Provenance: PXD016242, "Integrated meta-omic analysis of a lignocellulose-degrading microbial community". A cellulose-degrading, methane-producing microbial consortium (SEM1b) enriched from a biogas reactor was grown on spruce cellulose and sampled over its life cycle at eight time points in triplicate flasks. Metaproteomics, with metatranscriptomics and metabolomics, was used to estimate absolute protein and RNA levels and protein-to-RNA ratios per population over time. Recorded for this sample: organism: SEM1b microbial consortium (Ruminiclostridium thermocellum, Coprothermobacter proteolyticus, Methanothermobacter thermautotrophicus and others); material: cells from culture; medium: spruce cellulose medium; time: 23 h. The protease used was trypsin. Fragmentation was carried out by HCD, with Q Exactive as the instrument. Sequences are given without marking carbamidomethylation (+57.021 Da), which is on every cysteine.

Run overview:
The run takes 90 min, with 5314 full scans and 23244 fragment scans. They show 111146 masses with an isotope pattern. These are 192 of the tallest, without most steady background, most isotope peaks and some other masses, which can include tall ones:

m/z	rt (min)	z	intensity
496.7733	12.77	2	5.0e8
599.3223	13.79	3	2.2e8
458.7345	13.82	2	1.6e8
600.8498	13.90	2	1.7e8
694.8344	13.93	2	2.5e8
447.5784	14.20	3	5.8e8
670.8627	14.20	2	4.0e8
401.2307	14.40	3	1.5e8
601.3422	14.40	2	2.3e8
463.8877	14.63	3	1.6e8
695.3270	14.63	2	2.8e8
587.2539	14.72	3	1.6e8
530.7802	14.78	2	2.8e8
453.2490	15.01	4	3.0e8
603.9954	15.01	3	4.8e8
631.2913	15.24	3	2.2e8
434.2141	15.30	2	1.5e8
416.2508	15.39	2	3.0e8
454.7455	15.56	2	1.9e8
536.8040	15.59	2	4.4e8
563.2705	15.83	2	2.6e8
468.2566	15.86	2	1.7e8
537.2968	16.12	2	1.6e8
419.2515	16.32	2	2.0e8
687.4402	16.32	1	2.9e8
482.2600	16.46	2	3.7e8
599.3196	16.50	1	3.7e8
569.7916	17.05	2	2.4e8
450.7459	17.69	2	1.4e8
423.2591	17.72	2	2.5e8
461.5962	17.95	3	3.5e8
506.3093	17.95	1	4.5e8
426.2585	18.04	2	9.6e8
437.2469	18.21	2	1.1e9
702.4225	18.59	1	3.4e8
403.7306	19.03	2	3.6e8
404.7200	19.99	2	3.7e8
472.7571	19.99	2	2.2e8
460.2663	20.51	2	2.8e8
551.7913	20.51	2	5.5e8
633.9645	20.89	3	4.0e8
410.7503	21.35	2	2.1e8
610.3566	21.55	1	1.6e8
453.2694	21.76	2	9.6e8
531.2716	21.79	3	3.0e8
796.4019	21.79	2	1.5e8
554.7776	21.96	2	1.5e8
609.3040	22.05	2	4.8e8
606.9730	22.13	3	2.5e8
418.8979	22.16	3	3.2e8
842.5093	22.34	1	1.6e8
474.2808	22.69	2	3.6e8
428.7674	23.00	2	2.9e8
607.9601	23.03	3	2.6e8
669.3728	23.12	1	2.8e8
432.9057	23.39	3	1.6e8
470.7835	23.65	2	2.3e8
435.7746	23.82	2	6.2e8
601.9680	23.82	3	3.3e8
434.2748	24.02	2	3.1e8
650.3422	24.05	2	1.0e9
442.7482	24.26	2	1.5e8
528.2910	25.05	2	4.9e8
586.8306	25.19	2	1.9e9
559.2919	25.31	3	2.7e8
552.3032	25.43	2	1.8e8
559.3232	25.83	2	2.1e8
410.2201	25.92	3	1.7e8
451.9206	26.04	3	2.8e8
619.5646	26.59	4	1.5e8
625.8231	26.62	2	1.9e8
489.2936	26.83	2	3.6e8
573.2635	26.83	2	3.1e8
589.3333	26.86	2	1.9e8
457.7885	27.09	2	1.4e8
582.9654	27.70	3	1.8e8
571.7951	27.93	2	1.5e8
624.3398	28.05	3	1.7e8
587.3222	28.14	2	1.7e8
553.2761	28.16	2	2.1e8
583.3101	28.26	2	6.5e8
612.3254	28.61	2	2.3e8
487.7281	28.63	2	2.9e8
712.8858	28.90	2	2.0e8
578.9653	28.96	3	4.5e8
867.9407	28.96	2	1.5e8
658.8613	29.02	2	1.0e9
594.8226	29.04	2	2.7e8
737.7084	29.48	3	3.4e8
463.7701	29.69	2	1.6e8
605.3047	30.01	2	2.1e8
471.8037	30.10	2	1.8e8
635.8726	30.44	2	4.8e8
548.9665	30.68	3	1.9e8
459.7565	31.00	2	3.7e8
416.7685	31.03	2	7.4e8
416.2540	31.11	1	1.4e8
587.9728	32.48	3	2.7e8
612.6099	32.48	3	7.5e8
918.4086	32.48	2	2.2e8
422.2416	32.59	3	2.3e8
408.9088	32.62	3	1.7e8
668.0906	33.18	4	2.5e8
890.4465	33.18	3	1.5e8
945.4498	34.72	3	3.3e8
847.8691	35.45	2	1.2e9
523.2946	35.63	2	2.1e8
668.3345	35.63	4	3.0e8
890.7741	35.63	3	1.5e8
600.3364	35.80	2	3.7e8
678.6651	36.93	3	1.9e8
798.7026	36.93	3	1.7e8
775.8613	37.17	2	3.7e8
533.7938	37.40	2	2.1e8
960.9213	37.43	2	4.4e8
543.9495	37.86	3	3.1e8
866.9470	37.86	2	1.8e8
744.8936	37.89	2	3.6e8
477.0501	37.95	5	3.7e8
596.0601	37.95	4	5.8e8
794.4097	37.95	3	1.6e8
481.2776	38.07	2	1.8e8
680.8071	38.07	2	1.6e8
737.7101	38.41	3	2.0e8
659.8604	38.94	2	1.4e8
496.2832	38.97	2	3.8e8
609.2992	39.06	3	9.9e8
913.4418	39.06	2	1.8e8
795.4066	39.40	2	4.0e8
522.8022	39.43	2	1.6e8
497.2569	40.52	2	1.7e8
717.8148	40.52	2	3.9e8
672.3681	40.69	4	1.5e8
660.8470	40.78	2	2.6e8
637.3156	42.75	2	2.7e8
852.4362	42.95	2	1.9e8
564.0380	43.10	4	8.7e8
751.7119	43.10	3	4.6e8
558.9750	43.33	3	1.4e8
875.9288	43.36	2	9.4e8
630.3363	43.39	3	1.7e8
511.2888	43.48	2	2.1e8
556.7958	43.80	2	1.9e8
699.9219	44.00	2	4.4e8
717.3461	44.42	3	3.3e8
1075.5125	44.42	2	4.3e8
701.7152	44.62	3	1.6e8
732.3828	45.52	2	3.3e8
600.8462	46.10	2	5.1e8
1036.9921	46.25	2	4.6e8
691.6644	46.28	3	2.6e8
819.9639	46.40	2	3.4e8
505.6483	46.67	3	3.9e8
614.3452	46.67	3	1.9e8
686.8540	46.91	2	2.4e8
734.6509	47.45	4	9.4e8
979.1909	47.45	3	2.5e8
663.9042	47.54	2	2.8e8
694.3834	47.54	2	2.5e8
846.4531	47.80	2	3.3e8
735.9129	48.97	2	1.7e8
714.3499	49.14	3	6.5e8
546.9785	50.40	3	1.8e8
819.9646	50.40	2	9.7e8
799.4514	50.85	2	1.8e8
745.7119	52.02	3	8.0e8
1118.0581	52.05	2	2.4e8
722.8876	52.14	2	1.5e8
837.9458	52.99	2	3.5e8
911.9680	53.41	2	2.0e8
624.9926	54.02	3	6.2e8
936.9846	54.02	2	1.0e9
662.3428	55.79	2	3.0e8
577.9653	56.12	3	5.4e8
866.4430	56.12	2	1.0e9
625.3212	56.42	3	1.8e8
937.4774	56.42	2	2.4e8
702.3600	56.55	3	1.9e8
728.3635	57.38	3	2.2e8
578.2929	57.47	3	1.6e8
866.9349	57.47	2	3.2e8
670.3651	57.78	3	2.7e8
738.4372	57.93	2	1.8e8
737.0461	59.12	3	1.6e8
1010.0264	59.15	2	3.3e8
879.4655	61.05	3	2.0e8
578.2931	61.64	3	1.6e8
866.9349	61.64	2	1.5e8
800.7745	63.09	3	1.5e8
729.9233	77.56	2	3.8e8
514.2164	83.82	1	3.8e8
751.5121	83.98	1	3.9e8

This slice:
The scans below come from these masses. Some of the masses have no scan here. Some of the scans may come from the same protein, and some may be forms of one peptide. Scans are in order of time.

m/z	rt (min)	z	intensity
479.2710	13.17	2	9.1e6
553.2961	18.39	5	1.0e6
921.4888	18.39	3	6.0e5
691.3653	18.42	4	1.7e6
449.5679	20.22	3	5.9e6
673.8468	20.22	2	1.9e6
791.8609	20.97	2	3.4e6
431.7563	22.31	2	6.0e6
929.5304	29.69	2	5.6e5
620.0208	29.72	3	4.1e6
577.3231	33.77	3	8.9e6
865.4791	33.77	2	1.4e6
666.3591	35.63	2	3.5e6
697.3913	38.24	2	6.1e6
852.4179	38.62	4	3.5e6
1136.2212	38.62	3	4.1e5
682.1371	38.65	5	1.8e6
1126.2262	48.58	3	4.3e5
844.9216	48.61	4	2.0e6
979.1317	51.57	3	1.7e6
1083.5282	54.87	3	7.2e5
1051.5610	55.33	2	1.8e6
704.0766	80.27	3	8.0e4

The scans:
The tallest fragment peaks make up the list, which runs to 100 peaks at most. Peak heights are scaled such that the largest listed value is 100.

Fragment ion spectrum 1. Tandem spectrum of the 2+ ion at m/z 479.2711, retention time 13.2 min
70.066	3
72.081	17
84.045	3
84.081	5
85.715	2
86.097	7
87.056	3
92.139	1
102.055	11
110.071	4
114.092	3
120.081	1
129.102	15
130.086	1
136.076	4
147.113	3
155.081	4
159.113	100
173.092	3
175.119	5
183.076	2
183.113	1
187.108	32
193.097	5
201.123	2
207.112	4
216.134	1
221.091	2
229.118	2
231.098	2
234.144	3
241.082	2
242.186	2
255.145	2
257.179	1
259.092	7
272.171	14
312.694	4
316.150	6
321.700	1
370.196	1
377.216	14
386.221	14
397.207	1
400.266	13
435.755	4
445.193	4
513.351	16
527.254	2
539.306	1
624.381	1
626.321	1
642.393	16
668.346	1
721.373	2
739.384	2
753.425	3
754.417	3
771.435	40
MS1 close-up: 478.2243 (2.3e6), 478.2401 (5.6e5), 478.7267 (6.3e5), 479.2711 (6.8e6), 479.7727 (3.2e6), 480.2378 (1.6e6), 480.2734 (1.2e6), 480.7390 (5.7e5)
Fragment ions:
- y1 +R, 175.119
- y2 +P, 272.171
- y3 +K, 400.266
- y4 +I, 513.351
- y4++, 257.179
- y5 +E, 642.393
- y5++, 321.700
- y6 +E, 771.435
- y6++, 386.221
- y7++ +V, 435.755
- b2 +SV, 187.108
- b3 +E, 316.150
- b4 +E, 445.193
- y2-NH3, 255.145
- y5-H2O, 624.381
- y5-H2O++, 312.694
- y6-H2O, 753.425
- y6-H2O++, 377.216
- a2, 159.113
- internal-VE-CO, 201.123
- internal-VE, 229.118
- internal-EE-CO, 231.098
- internal-EE-H2O, 241.082
- internal-IK, 242.186
- internal-EE, 259.092
- Imm-P, 70.066
- Imm-V, 72.081
- Imm-E-H2O, 84.045
- Imm-K-NH3, 84.081
- Imm-L/I, 86.097
- Imm-E, 102.055
Best match: SVEEIKPR - 0.99
Protein: DUF438 domain-containing protein (Cthe_1509, A3DFK8, Acetivibrio thermocellus)

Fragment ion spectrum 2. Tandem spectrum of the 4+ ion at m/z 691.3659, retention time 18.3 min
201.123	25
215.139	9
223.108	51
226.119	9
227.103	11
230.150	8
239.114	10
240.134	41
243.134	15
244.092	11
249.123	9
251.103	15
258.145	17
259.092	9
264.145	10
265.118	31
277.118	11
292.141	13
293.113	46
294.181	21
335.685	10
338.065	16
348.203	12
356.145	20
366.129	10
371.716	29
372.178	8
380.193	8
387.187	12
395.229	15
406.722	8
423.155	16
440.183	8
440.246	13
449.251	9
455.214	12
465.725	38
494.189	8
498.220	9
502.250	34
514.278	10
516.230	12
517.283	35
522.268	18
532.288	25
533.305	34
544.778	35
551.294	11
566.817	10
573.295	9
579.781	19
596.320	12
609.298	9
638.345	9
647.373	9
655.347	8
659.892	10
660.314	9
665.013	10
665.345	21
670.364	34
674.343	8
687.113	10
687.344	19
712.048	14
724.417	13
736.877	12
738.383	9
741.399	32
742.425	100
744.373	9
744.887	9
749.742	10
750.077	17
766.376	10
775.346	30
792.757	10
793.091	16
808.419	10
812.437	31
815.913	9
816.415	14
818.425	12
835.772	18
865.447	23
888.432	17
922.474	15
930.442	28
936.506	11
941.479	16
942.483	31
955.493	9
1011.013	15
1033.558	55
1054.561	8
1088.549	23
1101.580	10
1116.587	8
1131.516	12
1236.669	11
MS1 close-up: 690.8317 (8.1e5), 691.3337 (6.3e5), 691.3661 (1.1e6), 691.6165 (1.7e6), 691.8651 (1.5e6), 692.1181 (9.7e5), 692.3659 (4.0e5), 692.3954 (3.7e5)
Fragment ions:
- y2 +FK, 294.181
- y3 +T, 395.229
- y4 +H, 532.288
- y6 +PI, 742.425
- y6++, 371.716
- y7++ +H, 440.246
- y8 +G, 936.506
- y9 +P, 1033.558
- y9++, 517.283
- y10++ +V, 566.817
- y18+++, 712.048
- y19+++ +I, 749.742
- y20+++ +E, 792.757
- y21+++ +E, 835.772
- y22++++ +I, 655.347
- b3 +GSI, 258.145
- b4 +E, 387.187
- b5 +E, 516.230
- b7 +IH, 766.376
- b8 +R, 922.474
- b11++ +PQK, 638.345
- b14++ +PEE, 815.913
- b15++ +V, 865.447
- b17++ +PG, 942.483
- b18++ +H, 1011.013
- b18+++, 674.343
- y4-H2O, 514.278
- y6-H2O, 724.417
- y12-NH3++, 687.344
- b3-H2O, 240.134
- b5-H2O, 498.220
- a3, 230.150
- a7, 738.383
- prec-NH3++++, 687.113
- internal-PGH, 292.141
- internal-HPI, 348.203
- internal-PEE, 356.145
- internal-IEE, 372.178
- internal-EIH, 380.193
- internal-PIHT, 449.251
- internal-PEEV, 455.214
- internal-PIHTF, 596.320
- y19+++ M+1, 750.077
- y20+++ M+1, 793.091
- b14++ M+1, 816.415
Best match: GSIEEIHRPQKPEEVPGHPIHTFK - 0.99
Protein: DUF438 domain-containing protein (Cthe_1509, A3DFK8, Acetivibrio thermocellus)

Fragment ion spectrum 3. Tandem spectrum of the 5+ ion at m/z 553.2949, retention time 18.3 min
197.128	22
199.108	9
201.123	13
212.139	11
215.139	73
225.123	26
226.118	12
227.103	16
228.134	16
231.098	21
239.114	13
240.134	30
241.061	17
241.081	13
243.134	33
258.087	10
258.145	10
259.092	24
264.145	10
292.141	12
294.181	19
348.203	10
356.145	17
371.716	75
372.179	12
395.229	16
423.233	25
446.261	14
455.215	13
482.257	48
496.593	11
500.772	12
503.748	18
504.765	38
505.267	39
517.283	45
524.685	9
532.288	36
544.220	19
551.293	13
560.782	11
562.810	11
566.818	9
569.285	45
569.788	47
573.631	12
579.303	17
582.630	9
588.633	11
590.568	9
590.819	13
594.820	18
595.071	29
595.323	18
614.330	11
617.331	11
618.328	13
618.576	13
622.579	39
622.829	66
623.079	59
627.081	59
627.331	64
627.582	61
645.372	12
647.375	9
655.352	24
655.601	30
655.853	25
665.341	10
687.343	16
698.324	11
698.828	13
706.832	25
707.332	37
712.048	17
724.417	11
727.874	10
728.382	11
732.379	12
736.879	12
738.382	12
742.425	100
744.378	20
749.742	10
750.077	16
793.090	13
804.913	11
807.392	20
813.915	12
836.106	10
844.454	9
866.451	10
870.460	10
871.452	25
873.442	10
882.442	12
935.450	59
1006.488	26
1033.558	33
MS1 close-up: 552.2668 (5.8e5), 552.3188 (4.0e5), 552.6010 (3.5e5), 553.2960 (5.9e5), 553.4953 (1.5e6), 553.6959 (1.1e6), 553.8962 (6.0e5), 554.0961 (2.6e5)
The same neutral mass as scan 2, in a different charge state and at about the same time. Recurring here: that scan's y4, y6, y6++, y9, y9++, y10++, y18+++ and y19+++.
Fragment ions:
- y2 +FK, 294.181
- y3 +T, 395.229
- y4 +H, 532.288
- y5 +I, 645.372
- y6 +P, 742.425
- y6++, 371.716
- y9 +PGH, 1033.558
- y9++, 517.283
- y10++ +V, 566.818
- y13+++ +PEE, 496.593
- y16+++ +PQK, 614.330
- y18+++ +HR, 712.048
- y19+++ +I, 749.742
- b3 +GSI, 258.145
- y6-H2O, 724.417
- y11-NH3++, 622.829
- y12-NH3++, 687.343
- b3-H2O, 240.134
- internal-PGH, 292.141
- internal-HPI, 348.203
- internal-PEE, 356.145
- internal-IEE, 372.179
- internal-PEEV, 455.215
- y19+++ M+1, 750.077
Best match: GSIEEIHRPQKPEEVPGHPIHTFK - 0.99
Protein: DUF438 domain-containing protein (Cthe_1509, A3DFK8, Acetivibrio thermocellus)

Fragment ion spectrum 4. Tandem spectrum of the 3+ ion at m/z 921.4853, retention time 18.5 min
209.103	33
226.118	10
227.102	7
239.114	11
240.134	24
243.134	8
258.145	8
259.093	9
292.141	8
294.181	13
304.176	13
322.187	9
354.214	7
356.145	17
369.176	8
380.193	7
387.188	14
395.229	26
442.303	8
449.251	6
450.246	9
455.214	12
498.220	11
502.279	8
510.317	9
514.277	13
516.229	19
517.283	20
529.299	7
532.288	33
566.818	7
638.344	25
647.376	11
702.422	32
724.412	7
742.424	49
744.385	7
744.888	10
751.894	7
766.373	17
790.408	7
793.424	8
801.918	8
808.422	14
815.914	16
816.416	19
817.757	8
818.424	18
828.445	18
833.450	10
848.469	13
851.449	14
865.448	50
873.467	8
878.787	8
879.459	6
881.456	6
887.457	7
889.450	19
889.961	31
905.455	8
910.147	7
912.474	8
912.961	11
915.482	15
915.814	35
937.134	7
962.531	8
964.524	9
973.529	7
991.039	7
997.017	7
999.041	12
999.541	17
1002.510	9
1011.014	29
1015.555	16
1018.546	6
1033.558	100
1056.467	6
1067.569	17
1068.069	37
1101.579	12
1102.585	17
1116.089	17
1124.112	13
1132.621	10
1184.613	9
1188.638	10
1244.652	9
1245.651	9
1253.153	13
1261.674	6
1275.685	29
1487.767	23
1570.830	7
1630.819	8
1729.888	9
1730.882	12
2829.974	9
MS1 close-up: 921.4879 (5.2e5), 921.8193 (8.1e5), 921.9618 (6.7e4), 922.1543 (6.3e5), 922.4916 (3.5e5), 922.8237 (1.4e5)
Same neutral mass as scan 2, at another charge and at about the same time. The peaks in common include scan 2's b18++, y2, y3, y4, y6, y9, y9++ and y10++.
Fragment ions:
- y2 +FK, 294.181
- y3 +T, 395.229
- y4 +H, 532.288
- y6 +PI, 742.424
- y9 +PGH, 1033.558
- y9++, 517.283
- y10 +V, 1132.621
- y10++, 566.818
- y11 +E, 1261.674
- y13 +PE, 1487.767
- y13++, 744.385
- y17++, 999.041
- y18++ +H, 1067.569
- y19++ +I, 1124.112
- y20++ +E, 1188.638
- y21++ +E, 1253.153
- y22+++ +I, 873.467
- b3 +GSI, 258.145
- b4 +E, 387.188
- b5 +E, 516.229
- b7 +IH, 766.373
- b11, 1275.685
- b11++, 638.344
- b14 +PEE, 1630.819
- b14++, 815.914
- b15 +V, 1729.888
- b15++, 865.448
- b18++ +PGH, 1011.014
- b20++ +PI, 1116.089
- b21++ +H, 1184.613
- y4-H2O, 514.277
- y6-H2O, 724.412
- y9-H2O, 1015.555
- y11-NH3, 1244.652
- y16-NH3++, 912.474
- b3-H2O, 240.134
- b4-H2O, 369.176
- b5-H2O, 498.220
- b8-NH3, 905.455
- b9-NH3, 1002.510
- prec-H2O+++, 915.482
- prec-NH3+++, 915.814
- internal-PQ, 226.118
- internal-PE, 227.102
- internal-HT, 239.114
- internal-IE, 243.134
- internal-EE, 259.093
- internal-PGH, 292.141
- internal-PQK, 354.214
- internal-PEE, 356.145
- internal-EIH, 380.193
- internal-PIHT, 449.251
- internal-PEEV, 455.214
- internal-PGHPI, 502.279
- internal-RPQK, 510.317
- y13++ M+1, 744.888
- b14++ M+1, 816.416
- y17++ M+1, 999.541
- y18++ M+1, 1068.069
- y11-NH3 M+1, 1245.651
- b15 M+1, 1730.882
Best match: GSIEEIHRPQKPEEVPGHPIHTFK - 0.99
Protein: DUF438 domain-containing protein (Cthe_1509, A3DFK8, Acetivibrio thermocellus)

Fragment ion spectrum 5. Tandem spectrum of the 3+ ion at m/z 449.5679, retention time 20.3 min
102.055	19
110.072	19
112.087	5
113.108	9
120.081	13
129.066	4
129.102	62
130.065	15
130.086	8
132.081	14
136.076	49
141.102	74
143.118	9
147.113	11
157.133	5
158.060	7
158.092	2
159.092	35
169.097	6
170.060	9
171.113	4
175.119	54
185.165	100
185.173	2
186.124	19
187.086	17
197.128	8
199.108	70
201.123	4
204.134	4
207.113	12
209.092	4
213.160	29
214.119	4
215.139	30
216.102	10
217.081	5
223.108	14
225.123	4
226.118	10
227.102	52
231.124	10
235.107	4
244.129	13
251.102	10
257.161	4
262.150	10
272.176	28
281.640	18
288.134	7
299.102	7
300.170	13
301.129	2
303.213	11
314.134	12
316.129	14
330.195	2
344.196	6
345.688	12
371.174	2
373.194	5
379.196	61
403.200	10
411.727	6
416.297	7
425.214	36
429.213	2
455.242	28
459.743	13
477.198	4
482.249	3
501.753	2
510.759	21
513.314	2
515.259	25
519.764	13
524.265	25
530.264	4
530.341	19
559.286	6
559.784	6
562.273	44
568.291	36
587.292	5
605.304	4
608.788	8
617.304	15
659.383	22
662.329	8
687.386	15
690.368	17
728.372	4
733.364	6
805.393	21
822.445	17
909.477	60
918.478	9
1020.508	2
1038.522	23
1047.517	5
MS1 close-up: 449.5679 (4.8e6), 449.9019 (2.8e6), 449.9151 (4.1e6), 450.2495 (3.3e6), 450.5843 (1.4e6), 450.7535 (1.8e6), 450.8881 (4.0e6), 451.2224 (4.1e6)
Fragment ions:
- y1 +R, 175.119
- y2 +S, 262.150
- y3 +Y, 425.214
- y4 +H, 562.273
- y4++, 281.640
- y5 +K, 690.368
- y5++, 345.688
- y6 +D, 805.393
- y6++, 403.200
- y7 +I, 918.478
- y7++, 459.743
- y8 +E, 1047.517
- y8++, 524.265
- y9++ +W, 617.304
- b2 +LW, 300.170
- b3 +E, 429.213
- y1-NH3, 158.092
- y8-H2O++, 515.259
- y9-NH3++, 608.788
- a2, 272.176
- Imm-E, 102.055
- Imm-H, 110.072
- Imm-R-NH3, 112.087
- Imm-Y, 136.076
- Imm-W, 159.092
Best match: LWEIDKHYSR - 0.99
Protein: DUF438 domain-containing protein (Cthe_1509, A3DFK8, Acetivibrio thermocellus)
Likely also present: VLPESYENLKR (3+), giving b2 213.160, y2 303.213, y3 416.297, y4 530.341, y5 659.383, y6 822.445, y7 909.477, y8 1038.522

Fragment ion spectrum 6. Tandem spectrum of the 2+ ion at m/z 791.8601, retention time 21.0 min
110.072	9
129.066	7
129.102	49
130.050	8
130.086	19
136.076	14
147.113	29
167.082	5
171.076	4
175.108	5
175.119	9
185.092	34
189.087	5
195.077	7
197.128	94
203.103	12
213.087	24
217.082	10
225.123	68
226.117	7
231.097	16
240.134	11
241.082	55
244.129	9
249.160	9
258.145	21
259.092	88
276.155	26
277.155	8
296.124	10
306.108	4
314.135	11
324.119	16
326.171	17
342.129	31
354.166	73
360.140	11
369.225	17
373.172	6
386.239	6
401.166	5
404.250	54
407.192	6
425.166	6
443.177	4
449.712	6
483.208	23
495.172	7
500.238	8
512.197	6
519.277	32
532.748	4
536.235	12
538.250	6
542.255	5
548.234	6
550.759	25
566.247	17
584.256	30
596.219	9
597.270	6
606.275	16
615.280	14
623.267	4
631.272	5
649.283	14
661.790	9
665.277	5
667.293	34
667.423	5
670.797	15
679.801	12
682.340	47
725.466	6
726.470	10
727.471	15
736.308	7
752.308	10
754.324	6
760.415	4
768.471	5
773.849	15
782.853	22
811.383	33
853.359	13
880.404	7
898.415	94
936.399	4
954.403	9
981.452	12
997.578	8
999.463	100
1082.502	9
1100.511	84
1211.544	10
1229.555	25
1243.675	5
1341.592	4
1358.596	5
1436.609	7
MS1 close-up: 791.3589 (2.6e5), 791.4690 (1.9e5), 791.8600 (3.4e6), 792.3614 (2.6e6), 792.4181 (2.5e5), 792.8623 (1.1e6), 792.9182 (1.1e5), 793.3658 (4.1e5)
Fragment ions:
- y1 +K, 147.113
- y2 +E, 276.155
- y3 +K, 404.250
- y4 +D, 519.277
- y5 +Y, 682.340
- y6 +E, 811.383
- y7 +S, 898.415
- y7++, 449.712
- y8 +T, 999.463
- y8++, 500.238
- y9 +T, 1100.511
- y9++, 550.759
- y10 +E, 1229.555
- y10++, 615.280
- y11 +E, 1358.596
- y11++, 679.801
- b2 +[Gln->pyro-Glu]-QI, 225.123
- b3 +E, 354.166
- b4 +E, 483.208
- b5 +T, 584.256
- b12, 1436.609
- y1-H2O, 129.102
- y1-NH3, 130.086
- y2-H2O, 258.145
- y3-H2O, 386.239
- y7-H2O, 880.404
- y8-H2O, 981.452
- y9-H2O, 1082.502
- y10-H2O, 1211.544
- y10-H2O++, 606.275
- y11-H2O++, 670.797
- b5-H2O, 566.247
- b6-H2O, 667.293
- b7-H2O, 754.324
- a2, 197.128
- a3, 326.171
- prec-H2O++, 782.853
- internal-TS-H2O, 171.076
- internal-TT-CO, 175.108
- internal-TT-H2O, 185.092
- internal-TS, 189.087
- internal-TT, 203.103
- internal-ET-H2O, 213.087
- internal-SE, 217.082
- internal-ET, 231.097
- internal-EE-H2O, 241.082
- internal-DK, 244.129
- internal-EE, 259.092
- internal-EET-H2O, 342.129
- internal-EET, 360.140
- internal-DKE, 373.172
- internal-YDK, 407.192
- internal-SEYD, 495.172
- internal-EYDK, 536.235
- Imm-Y, 136.076
Best match: [Gln->pyro-Glu]-QIEETTSEYDKEK - 0.99
Protein: Chaperonin GroEL (groL, L7VM58, Thermoclostridium stercorarium)

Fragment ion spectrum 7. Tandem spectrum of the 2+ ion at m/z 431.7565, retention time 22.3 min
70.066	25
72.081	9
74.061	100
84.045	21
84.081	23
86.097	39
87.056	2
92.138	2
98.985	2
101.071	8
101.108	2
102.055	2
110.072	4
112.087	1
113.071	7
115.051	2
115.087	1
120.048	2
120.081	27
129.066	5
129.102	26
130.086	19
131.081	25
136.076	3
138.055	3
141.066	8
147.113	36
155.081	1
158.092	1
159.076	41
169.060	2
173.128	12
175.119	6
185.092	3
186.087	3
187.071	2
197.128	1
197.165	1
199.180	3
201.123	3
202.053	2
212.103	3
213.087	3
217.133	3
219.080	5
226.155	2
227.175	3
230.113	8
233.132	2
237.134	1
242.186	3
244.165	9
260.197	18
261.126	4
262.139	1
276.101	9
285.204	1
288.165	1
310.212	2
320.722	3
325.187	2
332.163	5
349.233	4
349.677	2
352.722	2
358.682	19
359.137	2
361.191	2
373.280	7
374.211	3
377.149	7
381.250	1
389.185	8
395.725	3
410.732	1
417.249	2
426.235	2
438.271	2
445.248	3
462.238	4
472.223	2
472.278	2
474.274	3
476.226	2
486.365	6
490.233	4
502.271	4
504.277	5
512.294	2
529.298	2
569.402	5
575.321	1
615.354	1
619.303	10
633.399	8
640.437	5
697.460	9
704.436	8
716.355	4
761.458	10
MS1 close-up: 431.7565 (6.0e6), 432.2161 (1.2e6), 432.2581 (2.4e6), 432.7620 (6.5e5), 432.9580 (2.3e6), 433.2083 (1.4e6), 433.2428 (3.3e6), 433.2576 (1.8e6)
Fragment ions:
- y1 +K, 147.113
- y2 +L, 260.197
- y3 +I, 373.280
- y4 +I, 486.365
- y5 +M[Oxidation], 633.399
- y6 +A, 704.436
- y6++, 352.722
- y7 +G, 761.458
- b2 +TG, 159.076
- b3 +A, 230.113
- b4 +M[Oxidation], 377.149
- b5 +I, 490.233
- y1-H2O, 129.102
- y1-NH3, 130.086
- y2-H2O, 242.186
- y5-CH4SO, 569.402
- y6-CH4SO, 640.437
- y6-CH4SO++, 320.722
- y7-CH4SO, 697.460
- b2-H2O, 141.066
- b3-H2O, 212.103
- b4-H2O, 359.137
- b5-CH4SO, 426.235
- b5-H2O, 472.223
- a1, 74.061
- a2, 131.081
- a5, 462.238
- internal-GA-CO, 101.071
- internal-GA, 129.066
- internal-II-CO, 199.180
- internal-AM[Oxidation], 219.080
- internal-II, 227.175
- internal-M[Oxidation]I-CO, 233.132
- internal-M[Oxidation]I, 261.126
- internal-GAM[Oxidation], 276.101
- internal-AM[Oxidation]I, 332.163
- internal-M[Oxidation]II, 374.211
- internal-GAM[Oxidation]I, 389.185
- internal-AM[Oxidation]II, 445.248
- Imm-K-NH3, 84.081
- Imm-L/I, 86.097
- Imm-K, 101.108
Best match: TGAM[Oxidation]IILK - 0.99
Protein: Chaperonin GroEL (groL, L7VM58, Thermoclostridium stercorarium)

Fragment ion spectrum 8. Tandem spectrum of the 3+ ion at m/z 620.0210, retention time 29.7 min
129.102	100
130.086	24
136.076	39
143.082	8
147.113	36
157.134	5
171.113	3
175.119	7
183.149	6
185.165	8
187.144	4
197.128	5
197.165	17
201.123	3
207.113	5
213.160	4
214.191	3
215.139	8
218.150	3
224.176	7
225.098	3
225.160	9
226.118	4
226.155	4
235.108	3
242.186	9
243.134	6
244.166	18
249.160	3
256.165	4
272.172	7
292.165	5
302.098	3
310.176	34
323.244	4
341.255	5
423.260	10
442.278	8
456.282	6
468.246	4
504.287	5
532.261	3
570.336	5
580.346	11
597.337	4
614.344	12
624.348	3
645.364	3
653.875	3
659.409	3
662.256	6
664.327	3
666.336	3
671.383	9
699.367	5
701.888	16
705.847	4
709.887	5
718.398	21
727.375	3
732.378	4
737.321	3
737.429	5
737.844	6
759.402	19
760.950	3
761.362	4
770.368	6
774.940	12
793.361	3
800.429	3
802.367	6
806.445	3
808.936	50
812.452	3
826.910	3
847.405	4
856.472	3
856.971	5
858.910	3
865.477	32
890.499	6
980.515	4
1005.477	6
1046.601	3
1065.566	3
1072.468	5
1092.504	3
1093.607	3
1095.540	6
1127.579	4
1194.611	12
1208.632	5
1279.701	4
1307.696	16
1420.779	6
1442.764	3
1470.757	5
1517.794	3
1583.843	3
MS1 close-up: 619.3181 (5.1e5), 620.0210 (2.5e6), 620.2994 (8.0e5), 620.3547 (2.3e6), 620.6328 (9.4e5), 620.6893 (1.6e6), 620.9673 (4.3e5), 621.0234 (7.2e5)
Fragment ions:
- y1 +K, 147.113
- y2 +Y, 310.176
- y3 +L, 423.260
- y7, 890.499
- y8 +R, 1046.601
- y9++ +I, 580.346
- y11++ +NE, 701.888
- y12 +D, 1517.794
- y12++, 759.402
- y13++ +V, 808.936
- y14++ +L, 865.477
- b2 +KL, 242.186
- b3 +V, 341.255
- b4 +D, 456.282
- b6 +NE, 699.367
- b7 +I, 812.452
- b10++ +RPQ, 597.337
- b11++ +L, 653.875
- b12++ +E, 718.398
- b13++ +L, 774.940
- b14++ +Y, 856.472
- y1-H2O, 129.102
- y1-NH3, 130.086
- y2-H2O, 292.165
- y13-NH3++, 800.429
- y14-NH3++, 856.971
- b2-H2O, 224.176
- b2-NH3, 225.160
- b3-H2O, 323.244
- b11-NH3++, 645.364
- b12-NH3++, 709.887
- a2, 214.191
- prec-NH3+++, 614.344
- internal-LV-CO, 185.165
- internal-LV, 213.160
- internal-EI-CO, 215.139
- internal-PQ, 226.118
- internal-EI, 243.134
- internal-PQLE, 468.246
- Imm-Y, 136.076
Best match: KLVDNEIRPQLELYK - 0.99
Protein: DUF438 domain-containing protein (Cthe_1509, A3DFK8, Acetivibrio thermocellus)

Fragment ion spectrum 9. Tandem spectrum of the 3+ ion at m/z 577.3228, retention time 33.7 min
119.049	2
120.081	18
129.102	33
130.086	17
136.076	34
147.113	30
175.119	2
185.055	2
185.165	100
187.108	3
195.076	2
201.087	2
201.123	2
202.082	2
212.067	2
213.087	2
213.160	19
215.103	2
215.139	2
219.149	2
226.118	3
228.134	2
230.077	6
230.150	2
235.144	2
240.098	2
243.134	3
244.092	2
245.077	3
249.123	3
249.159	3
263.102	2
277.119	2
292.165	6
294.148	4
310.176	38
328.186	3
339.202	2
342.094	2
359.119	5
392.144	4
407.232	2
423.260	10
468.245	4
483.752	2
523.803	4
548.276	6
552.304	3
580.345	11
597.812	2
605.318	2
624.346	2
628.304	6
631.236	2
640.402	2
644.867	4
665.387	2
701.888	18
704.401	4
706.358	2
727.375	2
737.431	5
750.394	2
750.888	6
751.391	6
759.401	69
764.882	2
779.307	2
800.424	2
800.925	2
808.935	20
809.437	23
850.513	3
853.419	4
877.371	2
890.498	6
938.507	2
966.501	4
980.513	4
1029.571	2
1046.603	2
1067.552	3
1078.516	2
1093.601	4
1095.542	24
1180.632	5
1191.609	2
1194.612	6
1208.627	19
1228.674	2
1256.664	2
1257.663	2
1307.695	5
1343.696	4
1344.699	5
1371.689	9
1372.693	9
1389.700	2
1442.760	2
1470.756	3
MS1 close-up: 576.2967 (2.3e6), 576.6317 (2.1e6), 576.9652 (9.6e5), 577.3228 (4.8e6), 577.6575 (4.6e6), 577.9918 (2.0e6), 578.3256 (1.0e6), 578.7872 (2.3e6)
Compared with scan 8, the neutral mass is about 128.09 Da lighter. Shared peaks include scan 8's y2, y3, y7, y8, y9++, y11++, y12++ and y13++. Moved by the same mass: that scan's b3 to 213.160 (b2 here), b4 to 328.186 (b3 here).
Fragment ions:
- y1 +K, 147.113
- y2 +Y, 310.176
- y3 +L, 423.260
- y4 +E, 552.304
- y5 +L, 665.387
- y7 +PQ, 890.498
- y8 +R, 1046.603
- y8++, 523.803
- y9++ +I, 580.345
- y10++ +E, 644.867
- y11++ +N, 701.888
- y12++ +D, 759.401
- y13++ +V, 808.935
- b2 +LV, 213.160
- b3 +D, 328.186
- b11, 1307.695
- y1-H2O, 129.102
- y1-NH3, 130.086
- y2-H2O, 292.165
- y8-NH3, 1029.571
- y12-H2O++, 750.394
- y12-NH3++, 750.888
- y13-NH3++, 800.424
- a2, 185.165
- internal-VD-CO, 187.108
- internal-DN-CO, 202.082
- internal-VD, 215.103
- internal-EI-CO, 215.139
- internal-PQ, 226.118
- internal-DN, 230.077
- internal-EI, 243.134
- internal-NE, 244.092
- internal-PQL, 339.202
- internal-DNE, 359.119
- internal-PQLE, 468.245
- Imm-Y, 136.076
- y12-NH3++ M+1, 751.391
- y13-NH3++ M+1, 800.925
- y13++ M+1, 809.437
Best match: LVDNEIRPQLELYK - 0.99
Protein: DUF438 domain-containing protein (Cthe_1509, A3DFK8, Acetivibrio thermocellus)

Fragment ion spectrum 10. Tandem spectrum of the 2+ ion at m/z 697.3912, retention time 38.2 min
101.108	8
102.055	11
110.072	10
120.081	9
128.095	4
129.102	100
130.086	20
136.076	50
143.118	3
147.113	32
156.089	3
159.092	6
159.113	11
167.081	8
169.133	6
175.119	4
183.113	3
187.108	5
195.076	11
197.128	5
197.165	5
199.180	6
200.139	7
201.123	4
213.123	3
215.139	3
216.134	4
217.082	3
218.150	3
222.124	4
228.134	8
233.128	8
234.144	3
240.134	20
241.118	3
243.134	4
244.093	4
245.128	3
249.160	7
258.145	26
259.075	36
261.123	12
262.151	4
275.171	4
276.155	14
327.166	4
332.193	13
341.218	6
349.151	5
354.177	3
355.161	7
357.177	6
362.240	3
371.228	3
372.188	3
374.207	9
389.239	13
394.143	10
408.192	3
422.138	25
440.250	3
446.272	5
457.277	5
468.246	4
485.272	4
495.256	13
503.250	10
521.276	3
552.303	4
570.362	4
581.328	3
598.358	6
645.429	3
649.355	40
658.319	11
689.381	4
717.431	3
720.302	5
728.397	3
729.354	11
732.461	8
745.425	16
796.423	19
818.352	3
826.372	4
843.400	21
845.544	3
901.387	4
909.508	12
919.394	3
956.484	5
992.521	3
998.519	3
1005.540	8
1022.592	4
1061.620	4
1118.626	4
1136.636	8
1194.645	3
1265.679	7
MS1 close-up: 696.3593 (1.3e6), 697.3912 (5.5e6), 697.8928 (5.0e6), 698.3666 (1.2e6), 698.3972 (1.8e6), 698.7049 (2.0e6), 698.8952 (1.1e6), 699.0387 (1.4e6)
Fragment ions:
- y1 +K, 147.113
- y2 +E, 276.155
- y3 +L, 389.239
- y4 +Y, 552.303
- y5 +P, 649.355
- y6 +F, 796.423
- y7 +L, 909.508
- y8 +L, 1022.592
- y9 +N, 1136.636
- y10 +E, 1265.679
- b2 +KE, 258.145
- b3 +N, 372.188
- b4 +L, 485.272
- b5 +L, 598.358
- b6 +F, 745.425
- b8 +PY, 1005.540
- b9 +L, 1118.626
- y1-H2O, 129.102
- y1-NH3, 130.086
- y3-H2O, 371.228
- b2-H2O, 240.134
- b2-NH3, 241.118
- b3-H2O, 354.177
- b3-NH3, 355.161
- b4-NH3, 468.246
- b5-NH3, 581.328
- b6-NH3, 728.397
- a1, 101.108
- a4, 457.277
- a5, 570.362
- a6, 717.431
- internal-NLL, 341.218
- internal-ENL, 357.177
- internal-PYL, 374.207
- internal-FPY, 408.192
- internal-PYLE, 503.250
- internal-LFPY, 521.276
- Imm-E, 102.055
- Imm-F, 120.081
- Imm-Y, 136.076
Best match: KENLLFPYLEK - 0.80; or KENLIFPYLEK - 0.20
Protein: DUF438 domain-containing protein (Cthe_1509, A3DFK8, Acetivibrio thermocellus)

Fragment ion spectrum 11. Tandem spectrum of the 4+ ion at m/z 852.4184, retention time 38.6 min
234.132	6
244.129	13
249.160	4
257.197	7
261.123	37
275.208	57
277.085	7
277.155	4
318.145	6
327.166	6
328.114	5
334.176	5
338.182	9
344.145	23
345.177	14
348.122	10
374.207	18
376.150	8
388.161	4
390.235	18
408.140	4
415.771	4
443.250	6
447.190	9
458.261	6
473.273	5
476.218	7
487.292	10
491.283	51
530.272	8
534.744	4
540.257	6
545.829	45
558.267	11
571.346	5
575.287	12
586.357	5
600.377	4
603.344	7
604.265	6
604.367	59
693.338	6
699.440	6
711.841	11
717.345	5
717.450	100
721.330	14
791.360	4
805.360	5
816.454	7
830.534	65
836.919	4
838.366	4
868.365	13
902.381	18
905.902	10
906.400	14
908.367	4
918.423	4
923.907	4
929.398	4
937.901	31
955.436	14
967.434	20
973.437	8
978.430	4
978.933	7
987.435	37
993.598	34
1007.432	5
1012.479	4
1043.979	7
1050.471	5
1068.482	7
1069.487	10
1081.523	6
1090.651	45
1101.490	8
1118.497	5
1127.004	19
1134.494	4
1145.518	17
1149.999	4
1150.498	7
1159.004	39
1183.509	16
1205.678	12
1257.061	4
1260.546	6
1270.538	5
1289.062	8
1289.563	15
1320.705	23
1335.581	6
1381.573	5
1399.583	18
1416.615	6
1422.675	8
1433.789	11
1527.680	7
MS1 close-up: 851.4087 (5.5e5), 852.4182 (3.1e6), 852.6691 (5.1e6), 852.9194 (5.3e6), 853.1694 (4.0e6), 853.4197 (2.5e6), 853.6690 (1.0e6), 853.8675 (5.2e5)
Fragment ions:
- y2 +KK, 275.208
- y3 +D, 390.235
- y4 +T, 491.283
- y5 +I, 604.367
- y6 +L, 717.450
- y7 +I, 830.534
- y7++, 415.771
- y8 +Y, 993.598
- y9 +P, 1090.651
- y9++, 545.829
- y10 +D, 1205.678
- y10++, 603.344
- y11 +D, 1320.705
- y12 +I, 1433.789
- b3 +GYI, 334.176
- b5 +SH, 558.267
- b6 +Y, 721.330
- b7 +M[Oxidation], 868.365
- b8 +V, 967.434
- b9 +T, 1068.482
- b9++, 534.744
- b10 +D, 1183.509
- b11 +S, 1270.538
- b12 +E, 1399.583
- b13 +K, 1527.680
- b15++ +M[Oxidation]E, 902.381
- b16++ +A, 937.901
- b17++ +V, 987.435
- b18++ +I, 1043.979
- b19++ +D, 1101.490
- b20++ +D, 1159.004
- b21+++ +P, 805.360
- b22++ +Y, 1289.062
- y2-H2O, 257.197
- y4-H2O, 473.273
- y5-H2O, 586.357
- y6-H2O, 699.440
- b5-H2O, 540.257
- b9-H2O, 1050.471
- b12-CH4SO, 1335.581
- b12-H2O, 1381.573
- b17-H2O++, 978.430
- b20-H2O++, 1149.999
- b20-NH3++, 1150.498
- a5, 530.272
- a6, 693.338
- internal-DK, 244.129
- internal-YI-CO, 249.160
- internal-PY, 261.123
- internal-M[Oxidation]E, 277.085
- internal-YI, 277.155
- internal-SEK-H2O, 327.166
- internal-DDP, 328.114
- internal-ISH, 338.182
- internal-IDD, 344.145
- internal-SEK, 345.177
- internal-M[Oxidation]EA, 348.122
- internal-PYI, 374.207
- internal-DPY, 376.150
- internal-SHY, 388.161
- internal-LITD, 443.250
- internal-M[Oxidation]EAV, 447.190
- internal-ITDK, 458.261
- internal-KM[Oxidation]EA, 476.218
- internal-PYIL, 487.292
- internal-PYILI, 600.377
- b17-H2O++ M+1, 978.933
- b22++ M+1, 1289.563
Best match: GYISHYM[Oxidation]VTDSEKM[Oxidation]EAVIDDPYILITDKK - 0.99
Protein: Chaperonin GroEL (groL, L7VM58, Thermoclostridium stercorarium)

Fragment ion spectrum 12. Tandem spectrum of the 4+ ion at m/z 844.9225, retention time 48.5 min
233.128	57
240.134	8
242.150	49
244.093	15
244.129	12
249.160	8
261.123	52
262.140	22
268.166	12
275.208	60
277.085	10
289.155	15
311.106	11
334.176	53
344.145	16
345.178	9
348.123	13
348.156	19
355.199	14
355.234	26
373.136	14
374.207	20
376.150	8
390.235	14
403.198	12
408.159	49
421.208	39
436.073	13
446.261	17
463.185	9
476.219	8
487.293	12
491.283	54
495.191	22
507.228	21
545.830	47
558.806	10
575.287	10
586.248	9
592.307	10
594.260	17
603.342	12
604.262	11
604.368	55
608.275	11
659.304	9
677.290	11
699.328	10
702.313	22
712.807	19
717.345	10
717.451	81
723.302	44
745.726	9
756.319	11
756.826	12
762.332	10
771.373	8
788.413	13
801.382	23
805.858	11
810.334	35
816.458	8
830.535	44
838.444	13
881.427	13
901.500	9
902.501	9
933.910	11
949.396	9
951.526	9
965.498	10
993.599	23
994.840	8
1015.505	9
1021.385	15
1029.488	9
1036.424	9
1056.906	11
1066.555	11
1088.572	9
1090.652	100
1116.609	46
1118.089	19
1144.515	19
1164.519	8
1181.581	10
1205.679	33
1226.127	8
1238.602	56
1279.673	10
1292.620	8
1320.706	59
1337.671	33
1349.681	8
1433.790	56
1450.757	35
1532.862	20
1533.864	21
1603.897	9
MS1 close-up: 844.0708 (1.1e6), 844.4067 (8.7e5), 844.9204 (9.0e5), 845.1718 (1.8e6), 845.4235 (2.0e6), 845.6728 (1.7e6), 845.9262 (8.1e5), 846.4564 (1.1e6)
Fragment ions:
- y2 +KK, 275.208
- y3 +D, 390.235
- y4 +T, 491.283
- y5 +I, 604.368
- y6 +L, 717.451
- y7 +I, 830.535
- y8 +Y, 993.599
- y9 +P, 1090.652
- y9++, 545.830
- y10 +D, 1205.679
- y10++, 603.342
- y11 +D, 1320.706
- y12 +I, 1433.790
- y13 +V, 1532.862
- y14 +A, 1603.897
- b3 +GYI, 334.176
- b4 +S, 421.208
- b8++, 476.219
- b4-H2O, 403.198
- internal-IDD, 344.145
- internal-SEK, 345.178
- internal-PYI, 374.207
- internal-DPY, 376.150
- internal-PYIL, 487.293
- y13 M+1, 1533.864
Best match: GYISHYMVTDSEKMEAVIDDPYILITDKK with an M+2 precursor - 0.98
Protein: Chaperonin GroEL (groL, L7VM58, Thermoclostridium stercorarium)

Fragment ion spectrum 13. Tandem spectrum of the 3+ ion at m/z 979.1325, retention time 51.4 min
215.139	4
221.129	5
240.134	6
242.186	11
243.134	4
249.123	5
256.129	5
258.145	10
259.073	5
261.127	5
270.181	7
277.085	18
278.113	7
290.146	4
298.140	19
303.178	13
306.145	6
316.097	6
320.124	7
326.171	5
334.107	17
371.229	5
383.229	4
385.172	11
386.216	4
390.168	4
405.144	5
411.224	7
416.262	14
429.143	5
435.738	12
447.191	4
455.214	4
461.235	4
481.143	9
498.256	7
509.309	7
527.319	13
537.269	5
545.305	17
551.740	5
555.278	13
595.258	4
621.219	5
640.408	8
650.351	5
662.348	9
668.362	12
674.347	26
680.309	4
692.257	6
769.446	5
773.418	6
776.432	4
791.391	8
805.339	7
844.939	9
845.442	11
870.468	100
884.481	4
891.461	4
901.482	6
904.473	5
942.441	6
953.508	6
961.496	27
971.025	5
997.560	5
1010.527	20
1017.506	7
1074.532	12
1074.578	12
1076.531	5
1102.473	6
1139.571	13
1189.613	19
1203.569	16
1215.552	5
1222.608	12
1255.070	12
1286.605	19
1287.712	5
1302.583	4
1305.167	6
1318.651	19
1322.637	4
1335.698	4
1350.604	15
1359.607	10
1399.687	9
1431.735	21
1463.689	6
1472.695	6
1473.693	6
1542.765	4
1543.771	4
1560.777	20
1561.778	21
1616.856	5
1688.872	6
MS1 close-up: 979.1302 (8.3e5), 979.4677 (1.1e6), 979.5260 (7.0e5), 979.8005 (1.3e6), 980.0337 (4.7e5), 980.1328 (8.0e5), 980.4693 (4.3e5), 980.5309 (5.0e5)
Fragment ions:
- y2 +QR, 303.178
- y3 +I, 416.262
- y4 +E, 545.305
- y5 +E, 674.347
- y6 +V, 773.418
- y7 +P, 870.468
- y7++, 435.738
- y11, 1350.604
- y12 +I, 1463.689
- b3 +GIS, 258.145
- b6 +PAE, 555.278
- b7 +I, 668.362
- b13, 1359.607
- b14 +L, 1472.695
- b3-H2O, 240.134
- b6-H2O, 537.269
- b7-H2O, 650.351
- internal-SPA, 256.129
- internal-PAE, 298.140
- internal-PVE, 326.171
- internal-SPAE, 385.172
- internal-M[Oxidation]EQ, 405.144
- internal-PAEI, 411.224
- internal-PVEE, 455.214
- internal-MEGM[Dioxidation], 481.143
- internal-PAEIS, 498.256
- b14 M+1, 1473.693
Best match: GISPAEISEM[Oxidation]EQALIMEGM[Dioxidation]PVEEIQR - 0.20; or GISPAEISEM[Oxidation]EQALIM[Dioxidation]EGMPVEEIQR - 0.15
Protein: DUF438 domain-containing protein (Cthe_1509, A3DFK8, Acetivibrio thermocellus), if the peptide is right

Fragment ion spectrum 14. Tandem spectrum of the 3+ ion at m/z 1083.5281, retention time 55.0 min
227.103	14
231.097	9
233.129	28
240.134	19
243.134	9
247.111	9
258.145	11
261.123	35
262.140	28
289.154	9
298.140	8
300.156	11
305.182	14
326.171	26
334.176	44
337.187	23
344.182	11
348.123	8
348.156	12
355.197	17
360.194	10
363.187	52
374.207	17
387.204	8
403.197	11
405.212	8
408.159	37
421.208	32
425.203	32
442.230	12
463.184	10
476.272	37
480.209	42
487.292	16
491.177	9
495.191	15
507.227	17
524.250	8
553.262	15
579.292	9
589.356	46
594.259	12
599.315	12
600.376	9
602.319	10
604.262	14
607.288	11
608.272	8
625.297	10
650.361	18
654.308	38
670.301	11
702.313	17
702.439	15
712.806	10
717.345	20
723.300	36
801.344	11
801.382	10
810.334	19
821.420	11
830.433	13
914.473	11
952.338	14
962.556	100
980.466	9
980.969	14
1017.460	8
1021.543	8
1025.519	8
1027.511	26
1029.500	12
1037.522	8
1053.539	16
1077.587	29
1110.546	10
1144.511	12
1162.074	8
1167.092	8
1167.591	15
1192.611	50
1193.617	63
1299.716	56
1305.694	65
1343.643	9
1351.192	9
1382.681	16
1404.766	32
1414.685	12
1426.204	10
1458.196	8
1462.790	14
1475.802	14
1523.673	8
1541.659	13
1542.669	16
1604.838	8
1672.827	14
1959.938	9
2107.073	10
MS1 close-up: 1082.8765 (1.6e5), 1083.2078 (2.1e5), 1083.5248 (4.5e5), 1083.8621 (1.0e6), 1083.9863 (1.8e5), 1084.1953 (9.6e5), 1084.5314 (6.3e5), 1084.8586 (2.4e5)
Fragment ions:
- y2 +DK, 262.140
- y3 +T, 363.187
- y4 +I, 476.272
- y5 +L, 589.356
- y6 +I, 702.439
- y8 +PY, 962.556
- y9 +D, 1077.587
- y10 +D, 1192.611
- y11 +I, 1305.694
- y12 +V, 1404.766
- y13 +A, 1475.802
- y14 +E, 1604.838
- b3 +GYI, 334.176
- b4 +S, 421.208
- b4-H2O, 403.197
- internal-EAV, 300.156
- internal-PYI, 374.207
- internal-PYIL, 487.292
- internal-DDPY, 491.177
- internal-PYILI, 600.376
- y10 M+1, 1193.617
Best match: GYISHYMVTDSEKMEAVIDDPYILITDK with an M+2 precursor - 0.98
Protein: Chaperonin GroEL (groL, L7VM58, Thermoclostridium stercorarium)

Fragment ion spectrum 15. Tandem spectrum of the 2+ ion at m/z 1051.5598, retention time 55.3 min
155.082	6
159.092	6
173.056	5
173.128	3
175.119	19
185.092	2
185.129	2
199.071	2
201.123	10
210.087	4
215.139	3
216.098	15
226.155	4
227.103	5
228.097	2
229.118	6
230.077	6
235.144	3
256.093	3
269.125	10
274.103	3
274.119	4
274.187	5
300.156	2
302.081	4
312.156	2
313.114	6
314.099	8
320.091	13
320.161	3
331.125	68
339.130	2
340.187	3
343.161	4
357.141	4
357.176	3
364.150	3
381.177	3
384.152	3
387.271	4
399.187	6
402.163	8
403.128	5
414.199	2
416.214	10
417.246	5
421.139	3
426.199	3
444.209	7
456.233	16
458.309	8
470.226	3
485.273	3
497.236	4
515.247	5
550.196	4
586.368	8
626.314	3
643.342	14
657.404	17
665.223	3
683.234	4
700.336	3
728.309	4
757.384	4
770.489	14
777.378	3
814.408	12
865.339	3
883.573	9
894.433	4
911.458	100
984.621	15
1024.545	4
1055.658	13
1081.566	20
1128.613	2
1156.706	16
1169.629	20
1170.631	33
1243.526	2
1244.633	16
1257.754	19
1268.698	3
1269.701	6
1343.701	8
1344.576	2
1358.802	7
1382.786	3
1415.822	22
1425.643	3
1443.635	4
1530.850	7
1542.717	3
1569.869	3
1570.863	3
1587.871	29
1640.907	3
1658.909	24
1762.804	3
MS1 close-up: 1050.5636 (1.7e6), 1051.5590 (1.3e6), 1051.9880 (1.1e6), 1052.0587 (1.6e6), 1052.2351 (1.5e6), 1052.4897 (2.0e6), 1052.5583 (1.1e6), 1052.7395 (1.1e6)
Fragment ions:
- y1 +R, 175.119
- y2 +V, 274.187
- y3 +I, 387.271
- y4 +A, 458.309
- y5 +Q, 586.368
- y6 +A, 657.404
- y7 +L, 770.489
- y8 +L, 883.573
- y9 +T, 984.621
- y10 +A, 1055.658
- y11 +T, 1156.706
- y12 +T, 1257.754
- y13 +T, 1358.802
- y14 +G, 1415.822
- y15 +D, 1530.850
- y16 +G, 1587.871
- y17 +A, 1658.909
- b2 +TN, 216.098
- b3 +D, 331.125
- b4 +I, 444.209
- b5 +A, 515.247
- y16-H2O, 1569.869
- y17-H2O, 1640.907
- b2-NH3, 199.071
- b3-H2O, 313.114
- b3-NH3, 314.099
- b4-H2O, 426.199
- b5-H2O, 497.236
- a4, 416.214
- internal-GD, 173.056
- internal-IA, 185.129
- internal-DI-CO, 201.123
- internal-TL, 215.139
- internal-DI, 229.118
- internal-ND, 230.077
- internal-DGT-H2O, 256.093
- internal-DGT, 274.103
- internal-DIA, 300.156
- internal-NDI, 343.161
- internal-DIAG, 357.176
- internal-NDIA, 414.199
- y16-H2O M+1, 1570.863
Best match: TNDIAGDGTTTATLLAQAIVR - 0.99
Protein: Chaperonin GroEL (groL, L7VM58, Thermoclostridium stercorarium)

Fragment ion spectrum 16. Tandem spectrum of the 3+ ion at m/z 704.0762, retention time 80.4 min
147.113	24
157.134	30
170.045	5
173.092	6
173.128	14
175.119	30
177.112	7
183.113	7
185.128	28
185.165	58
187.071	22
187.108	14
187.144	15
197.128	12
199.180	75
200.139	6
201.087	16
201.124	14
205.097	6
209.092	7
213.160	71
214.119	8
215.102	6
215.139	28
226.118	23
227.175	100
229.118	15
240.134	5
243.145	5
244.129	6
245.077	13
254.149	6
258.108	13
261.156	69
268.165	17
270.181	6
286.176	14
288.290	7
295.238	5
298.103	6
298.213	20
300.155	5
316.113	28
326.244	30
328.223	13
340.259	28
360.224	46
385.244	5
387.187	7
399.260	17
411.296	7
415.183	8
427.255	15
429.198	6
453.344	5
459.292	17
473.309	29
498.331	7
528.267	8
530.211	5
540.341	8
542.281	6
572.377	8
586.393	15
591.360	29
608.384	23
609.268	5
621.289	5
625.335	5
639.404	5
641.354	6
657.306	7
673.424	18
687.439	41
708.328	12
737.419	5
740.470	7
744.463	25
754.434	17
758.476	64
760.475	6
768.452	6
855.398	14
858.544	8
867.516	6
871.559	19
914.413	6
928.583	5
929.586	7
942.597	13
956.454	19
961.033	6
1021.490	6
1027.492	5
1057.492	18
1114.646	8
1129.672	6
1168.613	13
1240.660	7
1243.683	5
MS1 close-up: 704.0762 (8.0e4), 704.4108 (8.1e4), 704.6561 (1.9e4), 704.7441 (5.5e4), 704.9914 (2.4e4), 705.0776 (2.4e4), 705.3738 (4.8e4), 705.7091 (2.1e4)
Fragment ions:
- y1 +K, 147.113
- y2 +N, 261.156
- y3 +V, 360.224
- y4 +I, 473.309
- y5 +L, 586.393
- y6 +T, 687.439
- y7 +A, 758.476
- y8 +L, 871.559
- y9 +A, 942.597
- y11 +GD, 1114.646
- y12 +E, 1243.683
- b2 +LL, 227.175
- b3 +I, 340.259
- b4 +I, 453.344
- b7 +AED, 768.452
- b8 +V, 867.516
- b11 +EGD, 1168.613
- y2-H2O, 243.145
- y2-NH3, 244.129
- y7-H2O, 740.470
- a2, 199.180
- internal-LAT-H2O, 268.165
- internal-LAT, 286.176
- internal-AED-H2O, 298.103
- internal-IIA, 298.213
- internal-DAL, 300.155
- internal-AED, 316.113
- internal-LIV, 326.244
- internal-TLI, 328.223
- internal-LATL, 399.260
- internal-LIIA, 411.296
- internal-AEDV, 415.183
- internal-IIAE, 427.255
- internal-IAED, 429.198
Best match: LLIIAEDVEGDALATLIVNK - 0.98
Protein: Chaperonin GroEL (groL, L7VM58, Thermoclostridium stercorarium)

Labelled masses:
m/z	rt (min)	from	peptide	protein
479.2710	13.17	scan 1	SVEEIKPR	DUF438 domain-containing protein (A3DFK8)
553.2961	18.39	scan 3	GSIEEIHRPQKPEEVPGHPIHTFK	DUF438 domain-containing protein (A3DFK8)
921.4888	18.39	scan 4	GSIEEIHRPQKPEEVPGHPIHTFK	DUF438 domain-containing protein (A3DFK8)
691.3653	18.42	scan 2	GSIEEIHRPQKPEEVPGHPIHTFK	DUF438 domain-containing protein (A3DFK8)
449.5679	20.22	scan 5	LWEIDKHYSR	DUF438 domain-containing protein (A3DFK8)
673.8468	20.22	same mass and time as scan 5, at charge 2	LWEIDKHYSR	DUF438 domain-containing protein (A3DFK8)
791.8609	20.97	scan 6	[Gln->pyro-Glu]-QIEETTSEYDKEK	groL
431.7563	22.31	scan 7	TGAM[Oxidation]IILK	groL
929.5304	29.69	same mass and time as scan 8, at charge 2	KLVDNEIRPQLELYK	DUF438 domain-containing protein (A3DFK8)
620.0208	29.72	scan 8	KLVDNEIRPQLELYK	DUF438 domain-containing protein (A3DFK8)
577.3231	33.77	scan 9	LVDNEIRPQLELYK	DUF438 domain-containing protein (A3DFK8)
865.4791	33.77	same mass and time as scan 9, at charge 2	LVDNEIRPQLELYK	DUF438 domain-containing protein (A3DFK8)
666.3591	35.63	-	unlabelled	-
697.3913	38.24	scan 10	KENLLFPYLEK (I or L uncertain)	DUF438 domain-containing protein (A3DFK8)
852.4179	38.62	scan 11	GYISHYM[Oxidation]VTDSEKM[Oxidation]EAVIDDPYILITDKK	groL
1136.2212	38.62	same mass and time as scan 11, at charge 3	GYISHYM[Oxidation]VTDSEKM[Oxidation]EAVIDDPYILITDKK	groL
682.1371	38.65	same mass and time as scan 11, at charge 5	GYISHYM[Oxidation]VTDSEKM[Oxidation]EAVIDDPYILITDKK	groL
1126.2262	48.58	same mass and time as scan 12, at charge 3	GYISHYMVTDSEKMEAVIDDPYILITDKK with an M+2 precursor	groL
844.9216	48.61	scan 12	GYISHYMVTDSEKMEAVIDDPYILITDKK with an M+2 precursor	groL
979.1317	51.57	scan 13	GISPAEISEM[Oxidation]EQALIMEGM[Dioxidation]PVEEIQR (only a guess)	DUF438 domain-containing protein (A3DFK8), if the peptide is right
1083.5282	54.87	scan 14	GYISHYMVTDSEKMEAVIDDPYILITDK with an M+2 precursor	groL
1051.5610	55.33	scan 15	TNDIAGDGTTTATLLAQAIVR	groL
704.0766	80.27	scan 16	LLIIAEDVEGDALATLIVNK	groL

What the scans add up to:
- Scans 1, 2, 3, 4, 5, 8, 9 and 10: 6 peptides of DUF438 domain-containing protein (Cthe_1509, A3DFK8, Acetivibrio thermocellus). These scans cover residues 27-34, 77-100, 108-122 and 140-160 of its 411 residues. Scan 13 may belong here too.
- Scans 6, 7, 11, 12, 14, 15 and 16: 6 peptides of Chaperonin GroEL (groL, L7VM58, Thermoclostridium stercorarium). These scans cover residues 80-100, 196-224, 245-264, 350-362 and 437-444 of its 536 residues.